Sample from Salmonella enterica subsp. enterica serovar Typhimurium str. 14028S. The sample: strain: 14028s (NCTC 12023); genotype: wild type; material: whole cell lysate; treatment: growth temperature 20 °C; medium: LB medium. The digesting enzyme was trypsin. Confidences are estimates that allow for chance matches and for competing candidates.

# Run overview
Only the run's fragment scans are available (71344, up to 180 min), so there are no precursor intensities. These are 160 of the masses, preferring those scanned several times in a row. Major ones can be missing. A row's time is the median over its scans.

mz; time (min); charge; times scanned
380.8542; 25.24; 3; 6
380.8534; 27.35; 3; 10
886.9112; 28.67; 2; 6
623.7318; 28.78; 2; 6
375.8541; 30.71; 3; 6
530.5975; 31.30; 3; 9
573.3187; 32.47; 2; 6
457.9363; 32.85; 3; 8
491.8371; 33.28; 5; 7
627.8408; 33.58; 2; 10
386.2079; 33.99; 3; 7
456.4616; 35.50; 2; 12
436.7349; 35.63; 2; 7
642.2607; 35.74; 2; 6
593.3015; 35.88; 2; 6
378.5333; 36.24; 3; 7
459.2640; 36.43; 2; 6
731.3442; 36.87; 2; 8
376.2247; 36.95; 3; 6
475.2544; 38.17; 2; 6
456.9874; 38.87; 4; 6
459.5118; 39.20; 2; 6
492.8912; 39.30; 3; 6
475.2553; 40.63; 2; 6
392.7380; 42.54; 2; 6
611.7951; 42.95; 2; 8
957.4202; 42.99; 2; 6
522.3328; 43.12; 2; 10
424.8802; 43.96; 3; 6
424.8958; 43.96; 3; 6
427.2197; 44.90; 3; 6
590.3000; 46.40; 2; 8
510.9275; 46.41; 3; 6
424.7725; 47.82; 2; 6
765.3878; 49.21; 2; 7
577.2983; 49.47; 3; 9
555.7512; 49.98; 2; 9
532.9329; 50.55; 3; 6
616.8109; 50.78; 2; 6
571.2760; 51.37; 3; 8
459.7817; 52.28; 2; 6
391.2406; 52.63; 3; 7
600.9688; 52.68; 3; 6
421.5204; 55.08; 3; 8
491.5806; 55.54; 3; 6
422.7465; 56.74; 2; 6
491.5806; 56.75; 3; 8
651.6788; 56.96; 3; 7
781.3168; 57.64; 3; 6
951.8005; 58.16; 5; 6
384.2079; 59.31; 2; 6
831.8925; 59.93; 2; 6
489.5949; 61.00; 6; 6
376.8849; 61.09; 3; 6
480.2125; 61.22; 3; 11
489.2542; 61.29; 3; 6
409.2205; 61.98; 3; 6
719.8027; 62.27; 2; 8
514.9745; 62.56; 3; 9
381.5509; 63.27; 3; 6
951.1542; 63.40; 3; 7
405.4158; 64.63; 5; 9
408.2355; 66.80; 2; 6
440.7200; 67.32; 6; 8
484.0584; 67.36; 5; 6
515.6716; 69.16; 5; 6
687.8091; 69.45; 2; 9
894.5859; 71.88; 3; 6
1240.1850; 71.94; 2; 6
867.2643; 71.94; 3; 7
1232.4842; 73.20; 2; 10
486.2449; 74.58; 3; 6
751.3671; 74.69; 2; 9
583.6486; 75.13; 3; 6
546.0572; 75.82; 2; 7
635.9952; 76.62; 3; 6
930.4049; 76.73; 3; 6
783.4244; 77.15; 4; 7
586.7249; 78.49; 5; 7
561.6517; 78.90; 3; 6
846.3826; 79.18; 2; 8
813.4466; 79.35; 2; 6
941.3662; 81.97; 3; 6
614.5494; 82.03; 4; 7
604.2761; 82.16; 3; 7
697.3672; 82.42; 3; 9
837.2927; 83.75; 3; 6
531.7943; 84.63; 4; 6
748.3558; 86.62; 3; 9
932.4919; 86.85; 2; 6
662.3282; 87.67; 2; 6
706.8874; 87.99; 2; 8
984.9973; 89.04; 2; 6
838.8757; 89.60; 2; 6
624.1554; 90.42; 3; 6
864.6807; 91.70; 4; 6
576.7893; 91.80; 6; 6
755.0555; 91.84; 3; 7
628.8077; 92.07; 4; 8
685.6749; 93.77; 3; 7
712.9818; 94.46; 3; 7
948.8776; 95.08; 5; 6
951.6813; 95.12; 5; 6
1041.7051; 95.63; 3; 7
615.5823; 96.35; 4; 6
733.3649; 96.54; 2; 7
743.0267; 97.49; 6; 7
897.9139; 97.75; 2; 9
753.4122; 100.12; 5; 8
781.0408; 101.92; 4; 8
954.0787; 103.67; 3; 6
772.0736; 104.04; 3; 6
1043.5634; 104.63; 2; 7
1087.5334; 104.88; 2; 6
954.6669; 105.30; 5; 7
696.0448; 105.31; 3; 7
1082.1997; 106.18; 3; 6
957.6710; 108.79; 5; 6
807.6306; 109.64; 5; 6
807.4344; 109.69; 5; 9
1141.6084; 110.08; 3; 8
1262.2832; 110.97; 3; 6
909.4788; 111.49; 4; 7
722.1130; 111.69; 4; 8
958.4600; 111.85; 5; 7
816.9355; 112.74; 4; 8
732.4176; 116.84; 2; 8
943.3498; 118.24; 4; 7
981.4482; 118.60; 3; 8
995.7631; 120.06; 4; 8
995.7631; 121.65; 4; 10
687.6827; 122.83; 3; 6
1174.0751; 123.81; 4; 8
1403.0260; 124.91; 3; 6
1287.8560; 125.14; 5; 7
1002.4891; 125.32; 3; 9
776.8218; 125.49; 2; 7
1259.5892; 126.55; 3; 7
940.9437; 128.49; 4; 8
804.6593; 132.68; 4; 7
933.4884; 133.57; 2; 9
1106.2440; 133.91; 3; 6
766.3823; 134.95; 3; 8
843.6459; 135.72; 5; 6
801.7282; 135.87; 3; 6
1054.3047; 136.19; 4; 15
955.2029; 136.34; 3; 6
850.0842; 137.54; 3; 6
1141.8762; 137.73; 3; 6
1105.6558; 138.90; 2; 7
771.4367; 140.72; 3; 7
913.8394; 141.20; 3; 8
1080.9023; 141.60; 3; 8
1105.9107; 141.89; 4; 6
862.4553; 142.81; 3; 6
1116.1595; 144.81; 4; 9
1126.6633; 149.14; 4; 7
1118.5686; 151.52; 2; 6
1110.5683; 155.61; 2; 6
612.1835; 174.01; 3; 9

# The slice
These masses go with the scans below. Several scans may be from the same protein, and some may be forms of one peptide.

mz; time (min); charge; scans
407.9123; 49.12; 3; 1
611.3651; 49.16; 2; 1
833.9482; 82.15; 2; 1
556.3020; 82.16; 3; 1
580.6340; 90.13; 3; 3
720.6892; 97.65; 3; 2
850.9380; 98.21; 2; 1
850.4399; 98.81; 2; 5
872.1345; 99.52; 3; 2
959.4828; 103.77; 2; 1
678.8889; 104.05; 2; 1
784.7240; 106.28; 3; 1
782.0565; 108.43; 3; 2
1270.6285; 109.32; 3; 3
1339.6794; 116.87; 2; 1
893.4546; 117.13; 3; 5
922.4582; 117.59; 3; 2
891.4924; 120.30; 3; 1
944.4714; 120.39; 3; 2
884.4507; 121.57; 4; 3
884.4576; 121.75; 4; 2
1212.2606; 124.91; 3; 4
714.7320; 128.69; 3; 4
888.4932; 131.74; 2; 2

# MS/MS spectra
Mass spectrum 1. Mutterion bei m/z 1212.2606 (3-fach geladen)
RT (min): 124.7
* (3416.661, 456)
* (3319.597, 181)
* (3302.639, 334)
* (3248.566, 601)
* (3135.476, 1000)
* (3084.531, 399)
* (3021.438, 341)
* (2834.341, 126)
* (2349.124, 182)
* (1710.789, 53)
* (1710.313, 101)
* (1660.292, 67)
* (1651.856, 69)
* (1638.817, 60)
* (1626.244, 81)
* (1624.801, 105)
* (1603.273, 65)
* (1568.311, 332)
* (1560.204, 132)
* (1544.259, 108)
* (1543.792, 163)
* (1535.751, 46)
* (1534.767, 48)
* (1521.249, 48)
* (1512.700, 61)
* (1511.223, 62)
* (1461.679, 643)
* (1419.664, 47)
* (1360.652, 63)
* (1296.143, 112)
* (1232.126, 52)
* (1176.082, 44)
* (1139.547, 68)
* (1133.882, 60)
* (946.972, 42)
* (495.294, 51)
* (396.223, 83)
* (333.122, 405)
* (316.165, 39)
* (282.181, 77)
Putative IDs:
* FAPALNVSDEEIATGLDRFALAC[+57.0215]ERLQTGGVPC[+57.0215]G | 90%
Source protein: Succinylornithine transaminase (astC, Q8ZPV2)
Peak identities: 3135.48: y29; 1461.68: y27^2; 3248.57: y30; 3416.66: y32; 333.12: y3; 3021.44: y28; 3302.64: b31; 2349.12: y22; 3319.60: y31; 1296.14: b24^2; 1624.80: y30^2; 396.22: int. PALN; 282.18: int. PAL; 1139.55: y21^2; 1660.29: y31^2; 1360.65: y25^2; 1511.22: y28^2; 495.29: int. PALNV; 316.17: b3

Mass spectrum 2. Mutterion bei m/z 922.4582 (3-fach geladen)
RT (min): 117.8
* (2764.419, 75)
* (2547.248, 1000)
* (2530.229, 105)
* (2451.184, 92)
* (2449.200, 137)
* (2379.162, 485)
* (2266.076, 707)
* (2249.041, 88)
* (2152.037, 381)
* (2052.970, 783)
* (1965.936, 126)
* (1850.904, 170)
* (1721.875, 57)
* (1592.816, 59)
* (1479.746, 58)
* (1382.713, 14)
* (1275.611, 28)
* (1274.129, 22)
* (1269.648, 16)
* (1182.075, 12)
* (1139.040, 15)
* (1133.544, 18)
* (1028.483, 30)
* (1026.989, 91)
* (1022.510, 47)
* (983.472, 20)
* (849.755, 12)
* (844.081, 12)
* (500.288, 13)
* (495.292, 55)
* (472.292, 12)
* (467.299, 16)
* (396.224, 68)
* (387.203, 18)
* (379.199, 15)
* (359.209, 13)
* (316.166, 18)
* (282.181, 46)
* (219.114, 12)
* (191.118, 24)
Compared with scan 1, the neutral mass is about 869.41 Da lighter. Shared peaks include that scan's b3. Moved by the same mass, divided by the ion's charge: that scan's y22 to 1479.75 (y13 here), y27^2 to 1026.99 (y18^2 here), y28 to 2152.04 (y19 here), y29 to 2266.08 (y20 here), y30 to 2379.16 (y21 here).
Putative IDs:
* FAPALNVSDEEIATGLDRFALAC[+57.0215]ER | 99%
Source protein: Succinylornithine transaminase (astC, Q8ZPV2)
Peak identities: 2547.25: y23; 2052.97: y18; 2266.08: y20; 2379.16: y21; 2152.04: y19; 1850.90: y16; 1965.94: y17; 2530.23: y23-NH3; 1026.99: y18^2; 2249.04: y20-NH3; 396.22: int. PALN; 1592.82: y14; 1479.75: y13; 1721.88: y15; 495.29: int. PALNV; 282.18: int. PAL; 191.12: a2; 1274.13: y23^2; 983.47: y17^2; 387.20: b4; 1133.54: y20^2; 316.17: b3; 500.29: b5; 359.21: a4; 849.76: y23^3; 219.11: b2; 472.29: a5

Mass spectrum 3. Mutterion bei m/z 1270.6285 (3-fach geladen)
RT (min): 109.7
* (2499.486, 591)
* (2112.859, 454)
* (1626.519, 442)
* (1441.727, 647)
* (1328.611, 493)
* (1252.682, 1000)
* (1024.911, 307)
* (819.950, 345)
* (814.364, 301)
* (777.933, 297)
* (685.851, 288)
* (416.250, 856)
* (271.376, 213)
Putative IDs:
* HAAYNDLNSASALIDDNTC[+57.0215]AVIVEPVQGEGGVIPATK | 60%
* other | 40%
Source protein: Succinylornithine transaminase (astC, Q8ZPV2), if the peptide is right
Peak identities: 1252.68: y13; 416.25: y4; 1441.73: b14; 1328.61: b13

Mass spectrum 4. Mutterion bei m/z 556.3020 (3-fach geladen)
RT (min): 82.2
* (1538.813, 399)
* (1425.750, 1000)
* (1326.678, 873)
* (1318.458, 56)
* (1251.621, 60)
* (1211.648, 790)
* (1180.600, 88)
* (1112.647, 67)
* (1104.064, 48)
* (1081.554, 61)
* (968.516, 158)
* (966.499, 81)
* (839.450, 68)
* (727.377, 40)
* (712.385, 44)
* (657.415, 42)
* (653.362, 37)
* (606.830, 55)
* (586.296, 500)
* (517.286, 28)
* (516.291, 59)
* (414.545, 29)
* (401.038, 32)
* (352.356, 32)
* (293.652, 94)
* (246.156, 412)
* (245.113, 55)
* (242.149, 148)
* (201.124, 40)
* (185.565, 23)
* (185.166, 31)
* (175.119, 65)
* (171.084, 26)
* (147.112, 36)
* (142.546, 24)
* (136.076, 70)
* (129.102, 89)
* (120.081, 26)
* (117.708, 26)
Putative IDs:
* GAIVDLRDQIPQDAR | 99%
Source protein: Alcohol dehydrogenase (yqhD, A0A0F6B6T7)
Peak identities: 1425.75: y12; 1326.68: y11; 1211.65: y10; 586.30: y5; 246.16: y2; 968.52: b9; 242.15: b3; 293.65: y5^2; 175.12: y1

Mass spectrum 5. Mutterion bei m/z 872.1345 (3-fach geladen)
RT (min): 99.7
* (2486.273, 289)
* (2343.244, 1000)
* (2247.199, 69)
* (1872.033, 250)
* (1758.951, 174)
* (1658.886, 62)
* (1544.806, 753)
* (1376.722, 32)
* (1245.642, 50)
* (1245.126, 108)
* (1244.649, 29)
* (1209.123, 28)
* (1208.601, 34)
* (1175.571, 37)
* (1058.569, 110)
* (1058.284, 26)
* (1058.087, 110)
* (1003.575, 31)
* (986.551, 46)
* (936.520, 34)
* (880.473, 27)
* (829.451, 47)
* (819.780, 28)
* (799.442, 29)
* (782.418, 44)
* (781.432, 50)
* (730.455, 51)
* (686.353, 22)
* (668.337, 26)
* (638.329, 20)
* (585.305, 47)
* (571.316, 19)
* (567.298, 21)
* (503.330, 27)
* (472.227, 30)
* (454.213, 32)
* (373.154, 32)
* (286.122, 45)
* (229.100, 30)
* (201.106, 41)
Putative IDs:
* SAIPMGSVLTLPATGSESNAGAVISRK | 90%
Source protein: Alcohol dehydrogenase (yqhD, A0A0F6B6T7)
Peak identities: 2343.24: y24; 1544.81: y16; 1872.03: y19; 1758.95: y18; 1058.09: y22^2; 730.46: y7; 829.45: y17^2; 286.12: int. PMG; 201.11: int. PM-CO; 936.52: y19^2; 1376.72: y14; 373.15: int. PMGS; 229.10: int. PM; 472.23: int. PMGSV; 503.33: y4; 638.33: y13^2

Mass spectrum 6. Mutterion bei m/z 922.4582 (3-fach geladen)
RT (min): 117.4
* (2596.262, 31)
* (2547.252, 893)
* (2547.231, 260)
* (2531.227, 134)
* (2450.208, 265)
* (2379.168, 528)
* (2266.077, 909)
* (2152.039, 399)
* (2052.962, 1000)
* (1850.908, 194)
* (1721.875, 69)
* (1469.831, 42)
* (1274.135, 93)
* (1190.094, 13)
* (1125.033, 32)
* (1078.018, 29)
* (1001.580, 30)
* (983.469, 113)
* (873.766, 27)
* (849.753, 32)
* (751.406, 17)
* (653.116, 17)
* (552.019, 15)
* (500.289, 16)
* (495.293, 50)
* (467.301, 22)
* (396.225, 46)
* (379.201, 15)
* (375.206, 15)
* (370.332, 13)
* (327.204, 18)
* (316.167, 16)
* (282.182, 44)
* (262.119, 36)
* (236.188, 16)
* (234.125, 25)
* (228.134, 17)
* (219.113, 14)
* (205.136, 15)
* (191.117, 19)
Same precursor as scan 2 and at about the same time. The peaks in common include scan 2's y17^2, y18, y19, y20, y21, y23, y23^2 and y23^3.
Putative IDs:
* FAPALNVSDEEIATGLDRFALAC[+57.0215]ER | 90%
Source protein: Succinylornithine transaminase (astC, Q8ZPV2)
Peak identities: 2052.96: y18; 2266.08: y20; 2547.25: y23; 2379.17: y21; 2152.04: y19; 2450.21: y22; 1850.91: y16; 983.47: y17^2; 1274.14: y23^2; 1721.88: y15; 495.29: int. PALNV; 396.23: int. PALN; 282.18: int. PAL; 1125.03: y20-NH3^2; 849.75: y23^3; 191.12: a2; 327.20: int. LNV; 228.13: int. LN; 316.17: b3; 500.29: b5; 219.11: b2; 1190.09: y21^2

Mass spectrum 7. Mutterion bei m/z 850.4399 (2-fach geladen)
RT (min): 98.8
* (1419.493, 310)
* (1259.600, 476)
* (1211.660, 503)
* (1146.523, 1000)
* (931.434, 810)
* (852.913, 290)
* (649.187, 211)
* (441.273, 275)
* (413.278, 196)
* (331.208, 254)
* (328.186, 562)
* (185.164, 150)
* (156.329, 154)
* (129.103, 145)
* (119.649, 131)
Putative IDs:
* VLDIINTPEMQN[+0.9840]GVR | 90%
Source protein: Succinylornithine transaminase (astC, Q8ZPV2)
Peak identities: 1146.52: y10; 931.43: y8; 328.19: b3; 1259.60: y11; 441.27: b4; 331.21: y3; 413.28: a4; 185.16: a2

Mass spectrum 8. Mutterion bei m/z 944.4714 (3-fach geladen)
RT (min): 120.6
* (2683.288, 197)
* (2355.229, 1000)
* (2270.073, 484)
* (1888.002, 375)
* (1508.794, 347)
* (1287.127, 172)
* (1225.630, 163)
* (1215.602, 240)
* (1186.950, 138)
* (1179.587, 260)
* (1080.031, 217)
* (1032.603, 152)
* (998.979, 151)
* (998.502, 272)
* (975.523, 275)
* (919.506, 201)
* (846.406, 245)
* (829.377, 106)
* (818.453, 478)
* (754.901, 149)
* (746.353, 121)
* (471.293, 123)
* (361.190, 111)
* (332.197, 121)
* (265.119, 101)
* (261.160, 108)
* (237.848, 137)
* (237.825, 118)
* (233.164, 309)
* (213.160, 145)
Putative IDs:
* FIAAAAQYTDGVDPWHILETGGTEIR | 90%
Source protein: Alcohol dehydrogenase (yqhD, A0A0F6B6T7)
Peak identities: 2270.07: y20-NH3; 1508.79: y13; 233.16: a2; 975.52: y9; 998.50: y18^2; 1179.59: y21^2; 1080.03: y19^2; 1225.63: y11; 754.90: y13^2; 332.20: b3; 261.16: b2

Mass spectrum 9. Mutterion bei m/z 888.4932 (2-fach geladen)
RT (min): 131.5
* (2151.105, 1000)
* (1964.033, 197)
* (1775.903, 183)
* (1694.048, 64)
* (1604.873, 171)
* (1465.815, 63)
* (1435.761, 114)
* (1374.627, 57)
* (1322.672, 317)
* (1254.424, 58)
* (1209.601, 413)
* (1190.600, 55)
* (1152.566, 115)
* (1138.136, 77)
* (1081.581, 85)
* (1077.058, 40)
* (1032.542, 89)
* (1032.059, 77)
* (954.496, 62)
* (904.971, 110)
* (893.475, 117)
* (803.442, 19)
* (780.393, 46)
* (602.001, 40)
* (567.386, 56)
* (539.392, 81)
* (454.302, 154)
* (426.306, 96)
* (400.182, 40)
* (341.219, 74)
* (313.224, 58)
Putative IDs:
* GLGLLLGC[+57.0215]VLQTEFAGK | 90%
Source protein: Succinylornithine transaminase (astC, Q8ZPV2)
Peak identities: 1209.60: y11; 1322.67: y12; 454.30: b5; 893.48: y8; 1152.57: y10; 1435.76: y13; 426.31: a5; 539.39: a6; 341.22: b4; 313.22: a4; 567.39: b6; 780.39: y7; 803.44: y15^2

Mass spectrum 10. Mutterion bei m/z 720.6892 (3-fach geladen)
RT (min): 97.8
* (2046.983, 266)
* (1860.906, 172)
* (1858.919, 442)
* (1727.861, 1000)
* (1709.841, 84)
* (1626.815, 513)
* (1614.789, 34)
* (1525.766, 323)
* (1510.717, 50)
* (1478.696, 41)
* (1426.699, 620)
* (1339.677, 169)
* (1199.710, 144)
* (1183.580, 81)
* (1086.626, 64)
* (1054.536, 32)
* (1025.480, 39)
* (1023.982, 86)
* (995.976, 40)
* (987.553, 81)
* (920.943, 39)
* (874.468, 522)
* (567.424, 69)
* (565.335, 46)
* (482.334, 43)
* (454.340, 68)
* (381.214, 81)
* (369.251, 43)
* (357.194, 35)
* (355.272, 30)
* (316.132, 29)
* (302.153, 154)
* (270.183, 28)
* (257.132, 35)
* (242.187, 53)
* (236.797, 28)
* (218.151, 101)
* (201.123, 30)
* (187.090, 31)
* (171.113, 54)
Putative IDs:
* LGMMTTVSGVEMSRDLAYAK | 99%
Source protein: Ribosome-binding factor A (rbfA, Q8ZLT1)
Peak identities: 1727.86: y16; 1426.70: y13; 1626.82: y15; 1858.92: y17; 1525.77: y14; 2046.98: y19; 1339.68: y12; 302.15: b3; 218.15: y2; 1023.98: y19^2; 1709.84: y16-H2O; 381.21: y3; 1183.58: y10; 171.11: b2; 565.34: y5; 920.94: y17-H2O^2; 1054.54: y9; 201.12: y2-NH3

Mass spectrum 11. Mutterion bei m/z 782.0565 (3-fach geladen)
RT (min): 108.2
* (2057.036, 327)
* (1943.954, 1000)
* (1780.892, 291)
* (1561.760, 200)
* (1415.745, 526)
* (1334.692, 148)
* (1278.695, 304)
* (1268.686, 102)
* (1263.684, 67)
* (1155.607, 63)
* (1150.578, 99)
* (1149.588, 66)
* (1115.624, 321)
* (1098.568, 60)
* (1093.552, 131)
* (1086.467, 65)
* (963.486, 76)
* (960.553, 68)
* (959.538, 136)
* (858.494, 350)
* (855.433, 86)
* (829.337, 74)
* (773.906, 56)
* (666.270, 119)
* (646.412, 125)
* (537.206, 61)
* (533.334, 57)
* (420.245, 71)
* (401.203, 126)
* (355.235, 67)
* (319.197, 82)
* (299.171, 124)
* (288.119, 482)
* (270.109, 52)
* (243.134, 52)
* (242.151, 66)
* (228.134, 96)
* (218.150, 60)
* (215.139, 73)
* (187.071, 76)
Putative IDs:
* TGELYAYMHYGVTPDILTTAK | 99%
Source protein: Succinylornithine transaminase (astC, Q8ZPV2)
Peak identities: 1943.95: y17; 1415.75: y13; 288.12: b3; 858.49: y8; 2057.04: y18; 1115.62: y11; 1278.70: y12; 1780.89: y16; 959.54: y9; 1093.55: y19^2; 401.20: b4; 646.41: y6; 855.43: y15^2; 319.20: y3; 963.49: y17-H2O^2; 187.07: int. GE; 215.14: int. LT; 420.25: y4; 218.15: y2; 533.33: y5; 773.91: y14^2; 270.11: b3-H2O; 243.13: int. EL

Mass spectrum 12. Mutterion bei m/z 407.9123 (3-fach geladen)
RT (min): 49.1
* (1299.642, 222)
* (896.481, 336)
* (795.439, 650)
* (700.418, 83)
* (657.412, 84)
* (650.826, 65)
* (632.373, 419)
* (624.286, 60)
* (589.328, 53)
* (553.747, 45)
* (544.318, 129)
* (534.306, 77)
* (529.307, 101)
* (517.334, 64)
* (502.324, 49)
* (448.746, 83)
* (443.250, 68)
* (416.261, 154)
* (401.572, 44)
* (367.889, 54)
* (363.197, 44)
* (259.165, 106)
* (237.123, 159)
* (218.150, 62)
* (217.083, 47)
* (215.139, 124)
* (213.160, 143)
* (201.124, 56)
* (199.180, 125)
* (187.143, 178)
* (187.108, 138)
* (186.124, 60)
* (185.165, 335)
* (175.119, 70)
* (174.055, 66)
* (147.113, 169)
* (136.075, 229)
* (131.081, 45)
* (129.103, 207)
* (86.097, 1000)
Putative IDs:
* VLITYGGGSVKK | 90%
Source protein: Alcohol dehydrogenase (yqhD, A0A0F6B6T7)
Peak identities: 86.10: Imm-L/I; 795.44: y8; 632.37: y7; 896.48: y9; 185.17: a2; 136.08: Imm-Y; 129.10: y1-H2O; 187.14: int. IT-CO; 147.11: y1; 213.16: b2; 187.11: int. SV; 215.14: int. IT; 529.31: b11-H2O^2; 448.75: y9^2

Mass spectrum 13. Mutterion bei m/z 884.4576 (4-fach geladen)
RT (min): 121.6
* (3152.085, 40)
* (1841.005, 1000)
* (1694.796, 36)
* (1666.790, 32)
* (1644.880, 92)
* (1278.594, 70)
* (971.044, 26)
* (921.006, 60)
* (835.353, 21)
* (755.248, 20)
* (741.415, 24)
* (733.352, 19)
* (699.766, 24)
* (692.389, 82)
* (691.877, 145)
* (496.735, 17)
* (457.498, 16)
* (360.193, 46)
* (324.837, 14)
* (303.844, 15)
Putative IDs:
* SLSVTRENFDEWMVPVYVPAPFIPVRGEGSR | 60%
* other | 40%
Source protein: Succinylornithine transaminase (astC, Q8ZPV2), if the peptide is right
Peak identities: 1841.01: y17; 691.88: y13^2; 1644.88: y15; 1278.59: b11; 921.01: y17^2; 360.19: int. PVY; 1694.80: b14; 1666.79: a14; 741.42: y14^2

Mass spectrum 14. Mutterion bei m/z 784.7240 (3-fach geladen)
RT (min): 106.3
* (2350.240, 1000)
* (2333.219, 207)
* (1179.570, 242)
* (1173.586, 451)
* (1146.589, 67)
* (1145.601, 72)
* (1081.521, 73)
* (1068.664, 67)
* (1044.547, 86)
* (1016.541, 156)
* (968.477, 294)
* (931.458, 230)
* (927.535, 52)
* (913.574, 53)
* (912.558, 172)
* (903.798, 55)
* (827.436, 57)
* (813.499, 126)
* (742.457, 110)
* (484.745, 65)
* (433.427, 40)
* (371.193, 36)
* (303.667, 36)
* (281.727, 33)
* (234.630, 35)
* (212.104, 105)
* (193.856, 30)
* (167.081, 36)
Putative IDs:
* GLDVREFGGIEPNPSYETLMK | 60%
* other | 40%
Source protein: Alcohol dehydrogenase (yqhD, A0A0F6B6T7), if the peptide is right
Peak identities: 1173.59: b11; 968.48: y8; 1179.57: y10; 931.46: b9; 1044.55: b10; 1145.60: a11; 484.75: y8^2

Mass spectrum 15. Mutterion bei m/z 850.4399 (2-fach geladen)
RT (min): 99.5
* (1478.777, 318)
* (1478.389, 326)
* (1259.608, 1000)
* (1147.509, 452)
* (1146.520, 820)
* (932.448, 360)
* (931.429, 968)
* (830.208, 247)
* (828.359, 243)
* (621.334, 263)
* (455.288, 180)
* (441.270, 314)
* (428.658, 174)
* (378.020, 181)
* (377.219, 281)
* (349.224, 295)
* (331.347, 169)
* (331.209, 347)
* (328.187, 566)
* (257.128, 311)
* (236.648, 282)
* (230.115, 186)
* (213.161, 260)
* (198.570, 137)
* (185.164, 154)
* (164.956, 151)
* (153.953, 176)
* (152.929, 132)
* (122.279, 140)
Same precursor as scan 7. Shared peaks include that scan's b3, b4, y3, y8, y10 and y11.
Putative IDs:
* VLDIINTPEMQN[+0.9840]GVR | 90%
Source protein: Succinylornithine transaminase (astC, Q8ZPV2)
Peak identities: 1259.61: y11; 931.43: y8; 1146.52: y10; 328.19: b3; 331.21: y3; 441.27: b4; 213.16: b2; 455.29: int. LDII; 185.16: a2

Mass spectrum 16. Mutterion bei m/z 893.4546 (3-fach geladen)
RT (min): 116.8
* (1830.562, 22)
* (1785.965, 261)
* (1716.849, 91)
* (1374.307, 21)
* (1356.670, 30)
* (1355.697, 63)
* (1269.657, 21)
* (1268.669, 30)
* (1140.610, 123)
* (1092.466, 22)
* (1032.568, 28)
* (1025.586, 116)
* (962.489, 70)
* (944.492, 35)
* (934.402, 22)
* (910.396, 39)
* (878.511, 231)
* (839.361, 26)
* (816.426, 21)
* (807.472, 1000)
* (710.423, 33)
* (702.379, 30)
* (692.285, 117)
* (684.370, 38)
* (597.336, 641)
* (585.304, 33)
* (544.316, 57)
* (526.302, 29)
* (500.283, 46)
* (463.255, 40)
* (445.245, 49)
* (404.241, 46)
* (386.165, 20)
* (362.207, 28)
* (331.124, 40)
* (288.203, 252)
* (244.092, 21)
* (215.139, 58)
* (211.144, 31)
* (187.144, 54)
Putative IDs:
* TLFTVSAGGQPTYSQDFAPLPPDIR | 99%
Source protein: Succinylornithine transaminase (astC, Q8ZPV2)
Peak identities: 807.47: y7; 597.34: y5; 288.20: y2; 878.51: y8; 1140.61: y10; 692.29: int. PTYSQD; 1025.59: y9; 1716.85: y15; 962.49: b10; 1355.70: y12; 215.14: b2; 544.32: b5-H2O; 187.14: a2; 445.25: b4-H2O; 500.28: y4; 404.24: y7^2; 331.12: int. SQD; 463.26: b4; 944.49: b10-H2O; 710.42: y6; 211.14: int. PL; 1268.67: y11; 702.38: b7-H2O; 362.21: b3; 816.43: b9-H2O; 244.09: int. QD

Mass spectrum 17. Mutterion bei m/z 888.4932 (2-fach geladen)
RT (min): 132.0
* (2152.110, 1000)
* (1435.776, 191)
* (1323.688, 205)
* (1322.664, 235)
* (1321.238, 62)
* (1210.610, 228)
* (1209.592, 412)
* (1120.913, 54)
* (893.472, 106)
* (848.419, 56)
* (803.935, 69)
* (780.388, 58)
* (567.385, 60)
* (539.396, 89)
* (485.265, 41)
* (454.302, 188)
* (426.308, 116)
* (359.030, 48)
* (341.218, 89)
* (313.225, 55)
The same precursor as scan 9 and at about the same time. The peaks in common include that scan's b4, b5, b6, y7, y8 and y11.
Putative IDs:
* GLGLLLGC[+57.0215]VLQTEFAGK | 90%
Source protein: Succinylornithine transaminase (astC, Q8ZPV2)
Peak identities: 1209.59: y11; 454.30: b5; 426.31: a5; 893.47: y8; 341.22: b4; 567.39: b6; 780.39: y7; 313.23: a4

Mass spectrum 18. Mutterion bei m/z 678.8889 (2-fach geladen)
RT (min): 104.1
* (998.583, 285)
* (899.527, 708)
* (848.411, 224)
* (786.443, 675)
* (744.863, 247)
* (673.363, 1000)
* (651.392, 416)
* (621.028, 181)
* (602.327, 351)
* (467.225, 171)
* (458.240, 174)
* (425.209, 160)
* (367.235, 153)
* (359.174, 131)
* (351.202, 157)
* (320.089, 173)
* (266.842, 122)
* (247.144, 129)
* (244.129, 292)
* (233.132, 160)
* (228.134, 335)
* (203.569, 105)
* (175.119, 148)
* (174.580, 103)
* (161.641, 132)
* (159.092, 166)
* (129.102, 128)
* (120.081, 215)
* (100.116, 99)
Putative IDs:
* AGVMVLIAGGDVVR | 99%
Source protein: Succinylornithine transaminase (astC, Q8ZPV2)
Peak identities: 673.36: y7; 899.53: y9; 786.44: y8; 602.33: y6; 228.13: b3; 998.58: y10; 458.24: b5; 175.12: y1; 359.17: b4

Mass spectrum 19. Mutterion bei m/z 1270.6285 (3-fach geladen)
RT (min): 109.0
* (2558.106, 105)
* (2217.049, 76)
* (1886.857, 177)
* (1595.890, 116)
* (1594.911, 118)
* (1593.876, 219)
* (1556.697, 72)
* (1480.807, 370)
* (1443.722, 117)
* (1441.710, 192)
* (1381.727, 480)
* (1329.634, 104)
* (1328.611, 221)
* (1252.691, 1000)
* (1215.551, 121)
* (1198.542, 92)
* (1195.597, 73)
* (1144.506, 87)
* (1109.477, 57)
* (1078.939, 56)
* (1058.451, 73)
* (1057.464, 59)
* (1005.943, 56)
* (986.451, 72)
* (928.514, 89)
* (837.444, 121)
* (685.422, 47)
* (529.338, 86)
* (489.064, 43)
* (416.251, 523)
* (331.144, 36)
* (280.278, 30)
Putative IDs:
* HAAYNDLNSASALIDDNTC[+57.0215]AVIVEPVQGEGGVIPATK | 90%
Source protein: Succinylornithine transaminase (astC, Q8ZPV2)
Peak identities: 1252.69: y13; 416.25: y4; 1381.73: y14; 1480.81: y15; 1328.61: b13; 1593.88: y16; 1441.71: b14; 1886.86: b18; 1215.55: b12; 928.51: y10; 1144.51: b11; 529.34: y5; 986.45: b9; 1057.46: b10; 685.42: y7; 331.14: int. C[+57.0215]AV

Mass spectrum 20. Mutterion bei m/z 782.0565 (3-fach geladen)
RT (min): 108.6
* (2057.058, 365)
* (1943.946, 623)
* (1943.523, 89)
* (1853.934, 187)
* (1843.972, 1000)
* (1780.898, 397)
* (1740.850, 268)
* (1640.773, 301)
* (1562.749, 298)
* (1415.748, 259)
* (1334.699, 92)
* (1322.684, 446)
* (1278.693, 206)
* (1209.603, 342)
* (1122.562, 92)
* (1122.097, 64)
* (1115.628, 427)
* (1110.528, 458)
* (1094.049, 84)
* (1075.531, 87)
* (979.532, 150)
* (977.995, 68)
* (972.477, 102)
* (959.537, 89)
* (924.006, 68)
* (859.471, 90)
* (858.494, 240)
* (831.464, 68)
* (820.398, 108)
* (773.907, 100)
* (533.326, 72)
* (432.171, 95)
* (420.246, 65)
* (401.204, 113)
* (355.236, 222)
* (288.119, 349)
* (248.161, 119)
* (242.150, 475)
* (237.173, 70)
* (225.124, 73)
The same precursor as scan 11 and at about the same time. Recurring here: that scan's y9, y11, y12, y13, y14^2, y16, y17 and y18.
Putative IDs:
* TGELYAYMHYGVTPDILTTAK | 99%
Source protein: Succinylornithine transaminase (astC, Q8ZPV2)
Peak identities: 1943.95: y17; 1115.63: y11; 1780.90: y16; 2057.06: y18; 288.12: b3; 1415.75: y13; 858.49: y8; 1278.69: y12; 401.20: b4; 972.48: y17^2; 773.91: y14^2; 432.17: int. YMH; 959.54: y9; 533.33: y5; 420.25: y4

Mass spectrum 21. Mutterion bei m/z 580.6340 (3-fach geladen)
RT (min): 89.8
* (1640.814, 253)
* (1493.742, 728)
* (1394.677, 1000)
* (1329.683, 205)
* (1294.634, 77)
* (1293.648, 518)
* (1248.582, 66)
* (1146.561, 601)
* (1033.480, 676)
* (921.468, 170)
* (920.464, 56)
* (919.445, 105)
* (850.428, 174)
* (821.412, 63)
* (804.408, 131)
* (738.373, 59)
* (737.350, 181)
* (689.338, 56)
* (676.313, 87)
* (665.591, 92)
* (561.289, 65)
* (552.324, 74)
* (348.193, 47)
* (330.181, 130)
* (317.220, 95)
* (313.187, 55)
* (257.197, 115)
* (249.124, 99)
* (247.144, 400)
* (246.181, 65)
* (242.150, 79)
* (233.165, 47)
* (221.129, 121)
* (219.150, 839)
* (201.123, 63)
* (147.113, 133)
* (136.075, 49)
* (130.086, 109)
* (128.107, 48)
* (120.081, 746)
Putative IDs:
* VFVTFLNDKDEDAVK | 99%
Source protein: Ribosome-binding factor A (rbfA, Q8ZLT1)
Peak identities: 1394.68: y12; 219.15: a2; 120.08: Imm-F; 1493.74: y13; 1033.48: y9; 1146.56: y10; 1293.65: y11; 247.14: b2; 1640.81: y14; 147.11: y1; 804.41: y7; 330.18: int. FVT-H2O; 221.13: int. TF-CO; 130.09: y1-NH3; 919.45: y8; 249.12: int. TF; 317.22: y3; 676.31: y6; 561.29: y5; 246.18: y2; 201.12: int. VT; 738.37: y13-H2O^2; 689.34: y12-NH3^2; 348.19: int. FVT

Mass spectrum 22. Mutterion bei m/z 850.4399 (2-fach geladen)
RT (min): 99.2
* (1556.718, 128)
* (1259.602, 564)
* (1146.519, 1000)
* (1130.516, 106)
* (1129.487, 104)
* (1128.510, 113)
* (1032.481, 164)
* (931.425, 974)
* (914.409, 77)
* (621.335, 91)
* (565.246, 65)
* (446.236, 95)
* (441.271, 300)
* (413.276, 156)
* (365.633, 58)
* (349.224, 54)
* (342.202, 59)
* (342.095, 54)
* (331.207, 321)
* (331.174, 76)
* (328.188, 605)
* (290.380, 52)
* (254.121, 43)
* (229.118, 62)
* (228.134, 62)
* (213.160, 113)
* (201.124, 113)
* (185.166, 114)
Same precursor as scan 7 and at about the same time. Recurring here: that scan's b3, b4, y3, y8, y10 and y11.
Putative IDs:
* VLDIINTPEMQN[+0.9840]GVR | 98%
Source protein: Succinylornithine transaminase (astC, Q8ZPV2)
Peak identities: 1146.52: y10; 931.43: y8; 328.19: b3; 1259.60: y11; 331.21: y3; 441.27: b4; 1032.48: y9; 413.28: a4; 185.17: a2; 201.12: int. LD-CO; 213.16: b2; 1128.51: y10-H2O; 1129.49: y10-NH3; 446.24: y4; 914.41: y8-NH3; 565.25: y10-NH3^2; 228.13: int. IN; 229.12: int. LD; 342.20: int. LDI

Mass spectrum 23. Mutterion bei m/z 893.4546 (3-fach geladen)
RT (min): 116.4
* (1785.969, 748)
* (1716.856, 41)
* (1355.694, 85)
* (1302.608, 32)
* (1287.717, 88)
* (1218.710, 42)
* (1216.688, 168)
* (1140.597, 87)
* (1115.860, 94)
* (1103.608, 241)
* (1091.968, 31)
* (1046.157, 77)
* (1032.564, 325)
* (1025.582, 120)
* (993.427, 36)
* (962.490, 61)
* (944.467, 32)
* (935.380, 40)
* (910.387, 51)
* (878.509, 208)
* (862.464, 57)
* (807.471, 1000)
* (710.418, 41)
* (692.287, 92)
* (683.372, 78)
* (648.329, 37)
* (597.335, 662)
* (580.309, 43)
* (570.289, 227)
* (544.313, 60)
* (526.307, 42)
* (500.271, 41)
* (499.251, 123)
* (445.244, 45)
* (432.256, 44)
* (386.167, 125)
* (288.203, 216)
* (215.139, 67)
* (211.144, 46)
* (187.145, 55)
Same precursor as scan 16 and at about the same time. Shared peaks include scan 16's y5, y6, y7, y8, y9, y10, y12 and y15.
Putative IDs:
* TLFTVSAGGQPTYSQDFAPLPPDIR | 90%
Source protein: Succinylornithine transaminase (astC, Q8ZPV2)
Peak identities: 807.47: y7; 597.34: y5; 288.20: y2; 878.51: y8; 1025.58: y9; 692.29: int. PTYSQD; 1140.60: y10; 1355.69: y12; 215.14: b2; 962.49: b10; 544.31: b5-H2O; 187.15: a2; 211.14: int. PL; 445.24: b4-H2O; 580.31: y5-NH3; 710.42: y6; 1716.86: y15

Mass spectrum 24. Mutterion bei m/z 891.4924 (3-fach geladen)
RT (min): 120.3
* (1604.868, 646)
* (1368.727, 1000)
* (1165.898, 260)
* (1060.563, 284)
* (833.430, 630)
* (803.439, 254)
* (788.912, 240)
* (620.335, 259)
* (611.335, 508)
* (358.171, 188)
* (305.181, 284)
Putative IDs:
* AVQLVRDENITFLLAVGGGSVLDGTK | 60%
* other | 40%
Source protein: Alcohol dehydrogenase (yqhD, A0A0F6B6T7), if the peptide is right
Peak identities: 1368.73: b12-H2O; 833.43: y9; 611.34: b11-H2O^2; 305.18: y3; 1060.56: y12; 620.34: b11^2

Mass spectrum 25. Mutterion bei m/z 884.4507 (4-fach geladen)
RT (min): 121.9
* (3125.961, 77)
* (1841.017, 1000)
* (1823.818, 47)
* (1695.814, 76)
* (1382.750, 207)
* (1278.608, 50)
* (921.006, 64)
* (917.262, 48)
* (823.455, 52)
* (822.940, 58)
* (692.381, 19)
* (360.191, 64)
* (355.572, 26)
Putative IDs:
* SLSVTRENFDEWMVPVYVPAPFIPVRGEGSR | 60%
* other | 40%
Source protein: Succinylornithine transaminase (astC, Q8ZPV2), if the peptide is right
Peak identities: 1841.02: y17; 1382.75: y13; 921.01: y17^2; 360.19: int. PVY; 822.94: y15^2; 1278.61: b11

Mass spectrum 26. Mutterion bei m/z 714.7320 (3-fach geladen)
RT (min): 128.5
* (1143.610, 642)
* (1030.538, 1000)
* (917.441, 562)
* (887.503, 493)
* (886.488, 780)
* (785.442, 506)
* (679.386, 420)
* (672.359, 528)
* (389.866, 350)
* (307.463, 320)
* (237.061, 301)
Putative IDs:
* IQDRFAEGILLTLIEEGPK | 90%
Source protein: Alcohol dehydrogenase (yqhD, A0A0F6B6T7)
Peak identities: 1030.54: b9; 886.49: y8; 1143.61: b10; 917.44: b8; 672.36: y6; 785.44: y7; 679.39: b12^2

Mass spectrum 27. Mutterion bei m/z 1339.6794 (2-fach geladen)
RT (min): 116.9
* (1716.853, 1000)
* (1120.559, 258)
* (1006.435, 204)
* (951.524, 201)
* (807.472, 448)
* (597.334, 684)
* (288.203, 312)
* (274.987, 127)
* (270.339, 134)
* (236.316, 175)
Same neutral mass as scan 16, in a different charge state and at about the same time. Shared peaks include scan 16's y2, y5, y7 and y15.
Putative IDs:
* TLFTVSAGGQPTYSQDFAPLPPDIR | 60%
* other | 40%
Source protein: Succinylornithine transaminase (astC, Q8ZPV2), if the peptide is right
Peak identities: 1716.85: y15; 597.33: y5; 807.47: y7; 288.20: y2

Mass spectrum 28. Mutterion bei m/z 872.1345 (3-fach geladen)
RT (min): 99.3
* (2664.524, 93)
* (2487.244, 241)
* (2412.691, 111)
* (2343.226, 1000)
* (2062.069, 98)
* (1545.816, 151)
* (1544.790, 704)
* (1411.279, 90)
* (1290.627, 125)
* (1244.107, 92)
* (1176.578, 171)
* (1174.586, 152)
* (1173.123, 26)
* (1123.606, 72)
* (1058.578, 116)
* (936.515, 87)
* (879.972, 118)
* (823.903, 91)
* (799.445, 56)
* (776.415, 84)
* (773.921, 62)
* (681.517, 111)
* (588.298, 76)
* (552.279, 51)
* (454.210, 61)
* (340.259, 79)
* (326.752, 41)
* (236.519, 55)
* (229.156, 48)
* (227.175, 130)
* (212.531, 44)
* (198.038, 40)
The same precursor as scan 5 and at about the same time. The peaks in common include that scan's y16, y19^2 and y24.
Putative IDs:
* SAIPMGSVLTLPATGSESNAGAVISRK | 60%
* other | 40%
Source protein: Alcohol dehydrogenase (yqhD, A0A0F6B6T7), if the peptide is right
Peak identities: 2343.23: y24; 1544.79: y16; 879.97: y18^2; 936.52: y19^2; 1123.61: y23^2

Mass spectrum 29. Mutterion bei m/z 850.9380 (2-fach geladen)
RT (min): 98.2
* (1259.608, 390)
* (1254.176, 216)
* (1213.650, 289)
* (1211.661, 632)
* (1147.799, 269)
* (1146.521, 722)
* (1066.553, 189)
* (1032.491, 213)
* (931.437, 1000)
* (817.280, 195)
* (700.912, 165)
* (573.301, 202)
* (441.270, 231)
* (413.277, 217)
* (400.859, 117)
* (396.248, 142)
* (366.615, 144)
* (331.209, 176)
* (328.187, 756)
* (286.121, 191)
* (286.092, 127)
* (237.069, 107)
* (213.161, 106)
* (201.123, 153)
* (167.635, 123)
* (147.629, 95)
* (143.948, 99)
Putative IDs:
* VLDIINSPEM[+15.9949]QNGVR | 90%
Source protein: a variant or close relative of Succinylornithine transaminase (astC, Q8ZPV2)
Peak identities: 328.19: b3; 441.27: b4; 413.28: a4; 331.21: y3; 213.16: b2

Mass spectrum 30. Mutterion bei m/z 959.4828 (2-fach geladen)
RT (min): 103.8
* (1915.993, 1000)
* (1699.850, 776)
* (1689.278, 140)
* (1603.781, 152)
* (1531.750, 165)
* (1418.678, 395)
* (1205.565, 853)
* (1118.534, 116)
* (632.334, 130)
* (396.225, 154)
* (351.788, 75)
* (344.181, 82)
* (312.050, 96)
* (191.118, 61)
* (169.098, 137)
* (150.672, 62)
Against scan 2, this peptide measures about 847.40 Da lighter. Moved by the same mass: scan 2's y13 to 632.33 (y6 here), y17 to 1118.53 (y10 here), y18 to 1205.57 (y11 here), y20 to 1418.68 (y13 here), y21 to 1531.75 (y14 here).
Putative IDs:
* FAPALNVSDEEIATGLDR | 90%
Source protein: Succinylornithine transaminase (astC, Q8ZPV2)
Peak identities: 1205.57: y11; 1699.85: y16; 1418.68: y13; 1531.75: y14; 396.23: int. PALN; 169.10: int. AP; 632.33: y6; 1118.53: y10; 191.12: a2

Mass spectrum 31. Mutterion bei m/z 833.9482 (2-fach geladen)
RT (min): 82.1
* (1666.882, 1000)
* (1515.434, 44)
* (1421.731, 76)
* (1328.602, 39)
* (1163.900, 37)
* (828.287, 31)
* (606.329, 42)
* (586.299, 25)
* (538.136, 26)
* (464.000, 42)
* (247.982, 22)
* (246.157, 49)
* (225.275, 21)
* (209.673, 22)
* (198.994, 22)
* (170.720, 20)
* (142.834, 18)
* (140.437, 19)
Putative IDs:
* GAIVDLRDQIPQDAR | 60%
* other | 40%
Source protein: Alcohol dehydrogenase (yqhD, A0A0F6B6T7), if the peptide is right
Peak identities: 1666.88: p; 1421.73: b13; 246.16: y2; 606.33: y10^2; 586.30: y5

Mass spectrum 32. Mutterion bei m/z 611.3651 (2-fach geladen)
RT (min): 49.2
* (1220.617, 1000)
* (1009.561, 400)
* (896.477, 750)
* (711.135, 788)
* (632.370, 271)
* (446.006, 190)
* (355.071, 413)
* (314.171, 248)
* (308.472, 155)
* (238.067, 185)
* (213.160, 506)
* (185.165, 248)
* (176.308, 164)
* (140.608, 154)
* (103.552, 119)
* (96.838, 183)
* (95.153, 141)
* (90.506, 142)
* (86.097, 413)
Same neutral mass as scan 12, in a different charge state and at about the same time. Recurring here: scan 12's b2, y7 and y9.
Putative IDs:
* VLITYGGGSVKK | 90%
Source protein: Alcohol dehydrogenase (yqhD, A0A0F6B6T7)
Peak identities: 896.48: y9; 213.16: b2; 86.10: Imm-L/I; 1009.56: y10; 632.37: y7; 185.17: a2

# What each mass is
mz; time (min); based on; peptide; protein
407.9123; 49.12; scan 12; VLITYGGGSVKK; yqhD
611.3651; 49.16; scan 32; VLITYGGGSVKK; yqhD
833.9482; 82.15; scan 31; GAIVDLRDQIPQDAR (uncertain); yqhD, if the peptide is right
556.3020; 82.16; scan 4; GAIVDLRDQIPQDAR; yqhD
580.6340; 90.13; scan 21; VFVTFLNDKDEDAVK; rbfA
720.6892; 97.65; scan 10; LGMMTTVSGVEMSRDLAYAK; rbfA
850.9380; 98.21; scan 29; VLDIINSPEM[+15.9949]QNGVR; a variant or close relative of astC
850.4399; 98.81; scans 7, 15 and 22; VLDIINTPEMQN[+0.9840]GVR; astC
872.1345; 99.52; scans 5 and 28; SAIPMGSVLTLPATGSESNAGAVISRK; yqhD
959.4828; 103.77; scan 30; FAPALNVSDEEIATGLDR; astC
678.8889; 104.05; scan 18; AGVMVLIAGGDVVR; astC
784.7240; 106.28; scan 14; GLDVREFGGIEPNPSYETLMK (uncertain); yqhD, if the peptide is right
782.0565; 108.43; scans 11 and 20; TGELYAYMHYGVTPDILTTAK; astC
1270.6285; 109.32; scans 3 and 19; HAAYNDLNSASALIDDNTC[+57.0215]AVIVEPVQGEGGVIPATK; astC
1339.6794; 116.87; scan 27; TLFTVSAGGQPTYSQDFAPLPPDIR (uncertain); astC, if the peptide is right
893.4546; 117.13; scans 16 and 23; TLFTVSAGGQPTYSQDFAPLPPDIR; astC
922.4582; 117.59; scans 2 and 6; FAPALNVSDEEIATGLDRFALAC[+57.0215]ER; astC
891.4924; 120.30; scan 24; AVQLVRDENITFLLAVGGGSVLDGTK (uncertain); yqhD, if the peptide is right
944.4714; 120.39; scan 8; FIAAAAQYTDGVDPWHILETGGTEIR; yqhD
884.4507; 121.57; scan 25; SLSVTRENFDEWMVPVYVPAPFIPVRGEGSR (uncertain); astC, if the peptide is right
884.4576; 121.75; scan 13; SLSVTRENFDEWMVPVYVPAPFIPVRGEGSR (uncertain); astC, if the peptide is right
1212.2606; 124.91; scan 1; FAPALNVSDEEIATGLDRFALAC[+57.0215]ERLQTGGVPC[+57.0215]G; astC
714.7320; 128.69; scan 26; IQDRFAEGILLTLIEEGPK; yqhD
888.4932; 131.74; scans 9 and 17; GLGLLLGC[+57.0215]VLQTEFAGK; astC

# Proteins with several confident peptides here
- Scans 1, 2, 6, 7, 9, 11, 15, 16, 17, 18, 19, 20, 22, 23, 29 and 30: 10 peptides of Succinylornithine transaminase (astC, Q8ZPV2) or of its close relatives. Scans 3, 13, 25 and 27 may belong here too.
- Scans 4, 5, 8, 12, 26 and 32: 5 peptides of Alcohol dehydrogenase (yqhD, A0A0F6B6T7). These scans cover residues 17-43, 103-155 and 212-230 of its 387 residues. Scans 14, 24, 28 and 31 may belong here too.
- Scans 10 and 21: 2 peptides of Ribosome-binding factor A (rbfA, Q8ZLT1). These scans cover residues 32-66 of its 133 residues.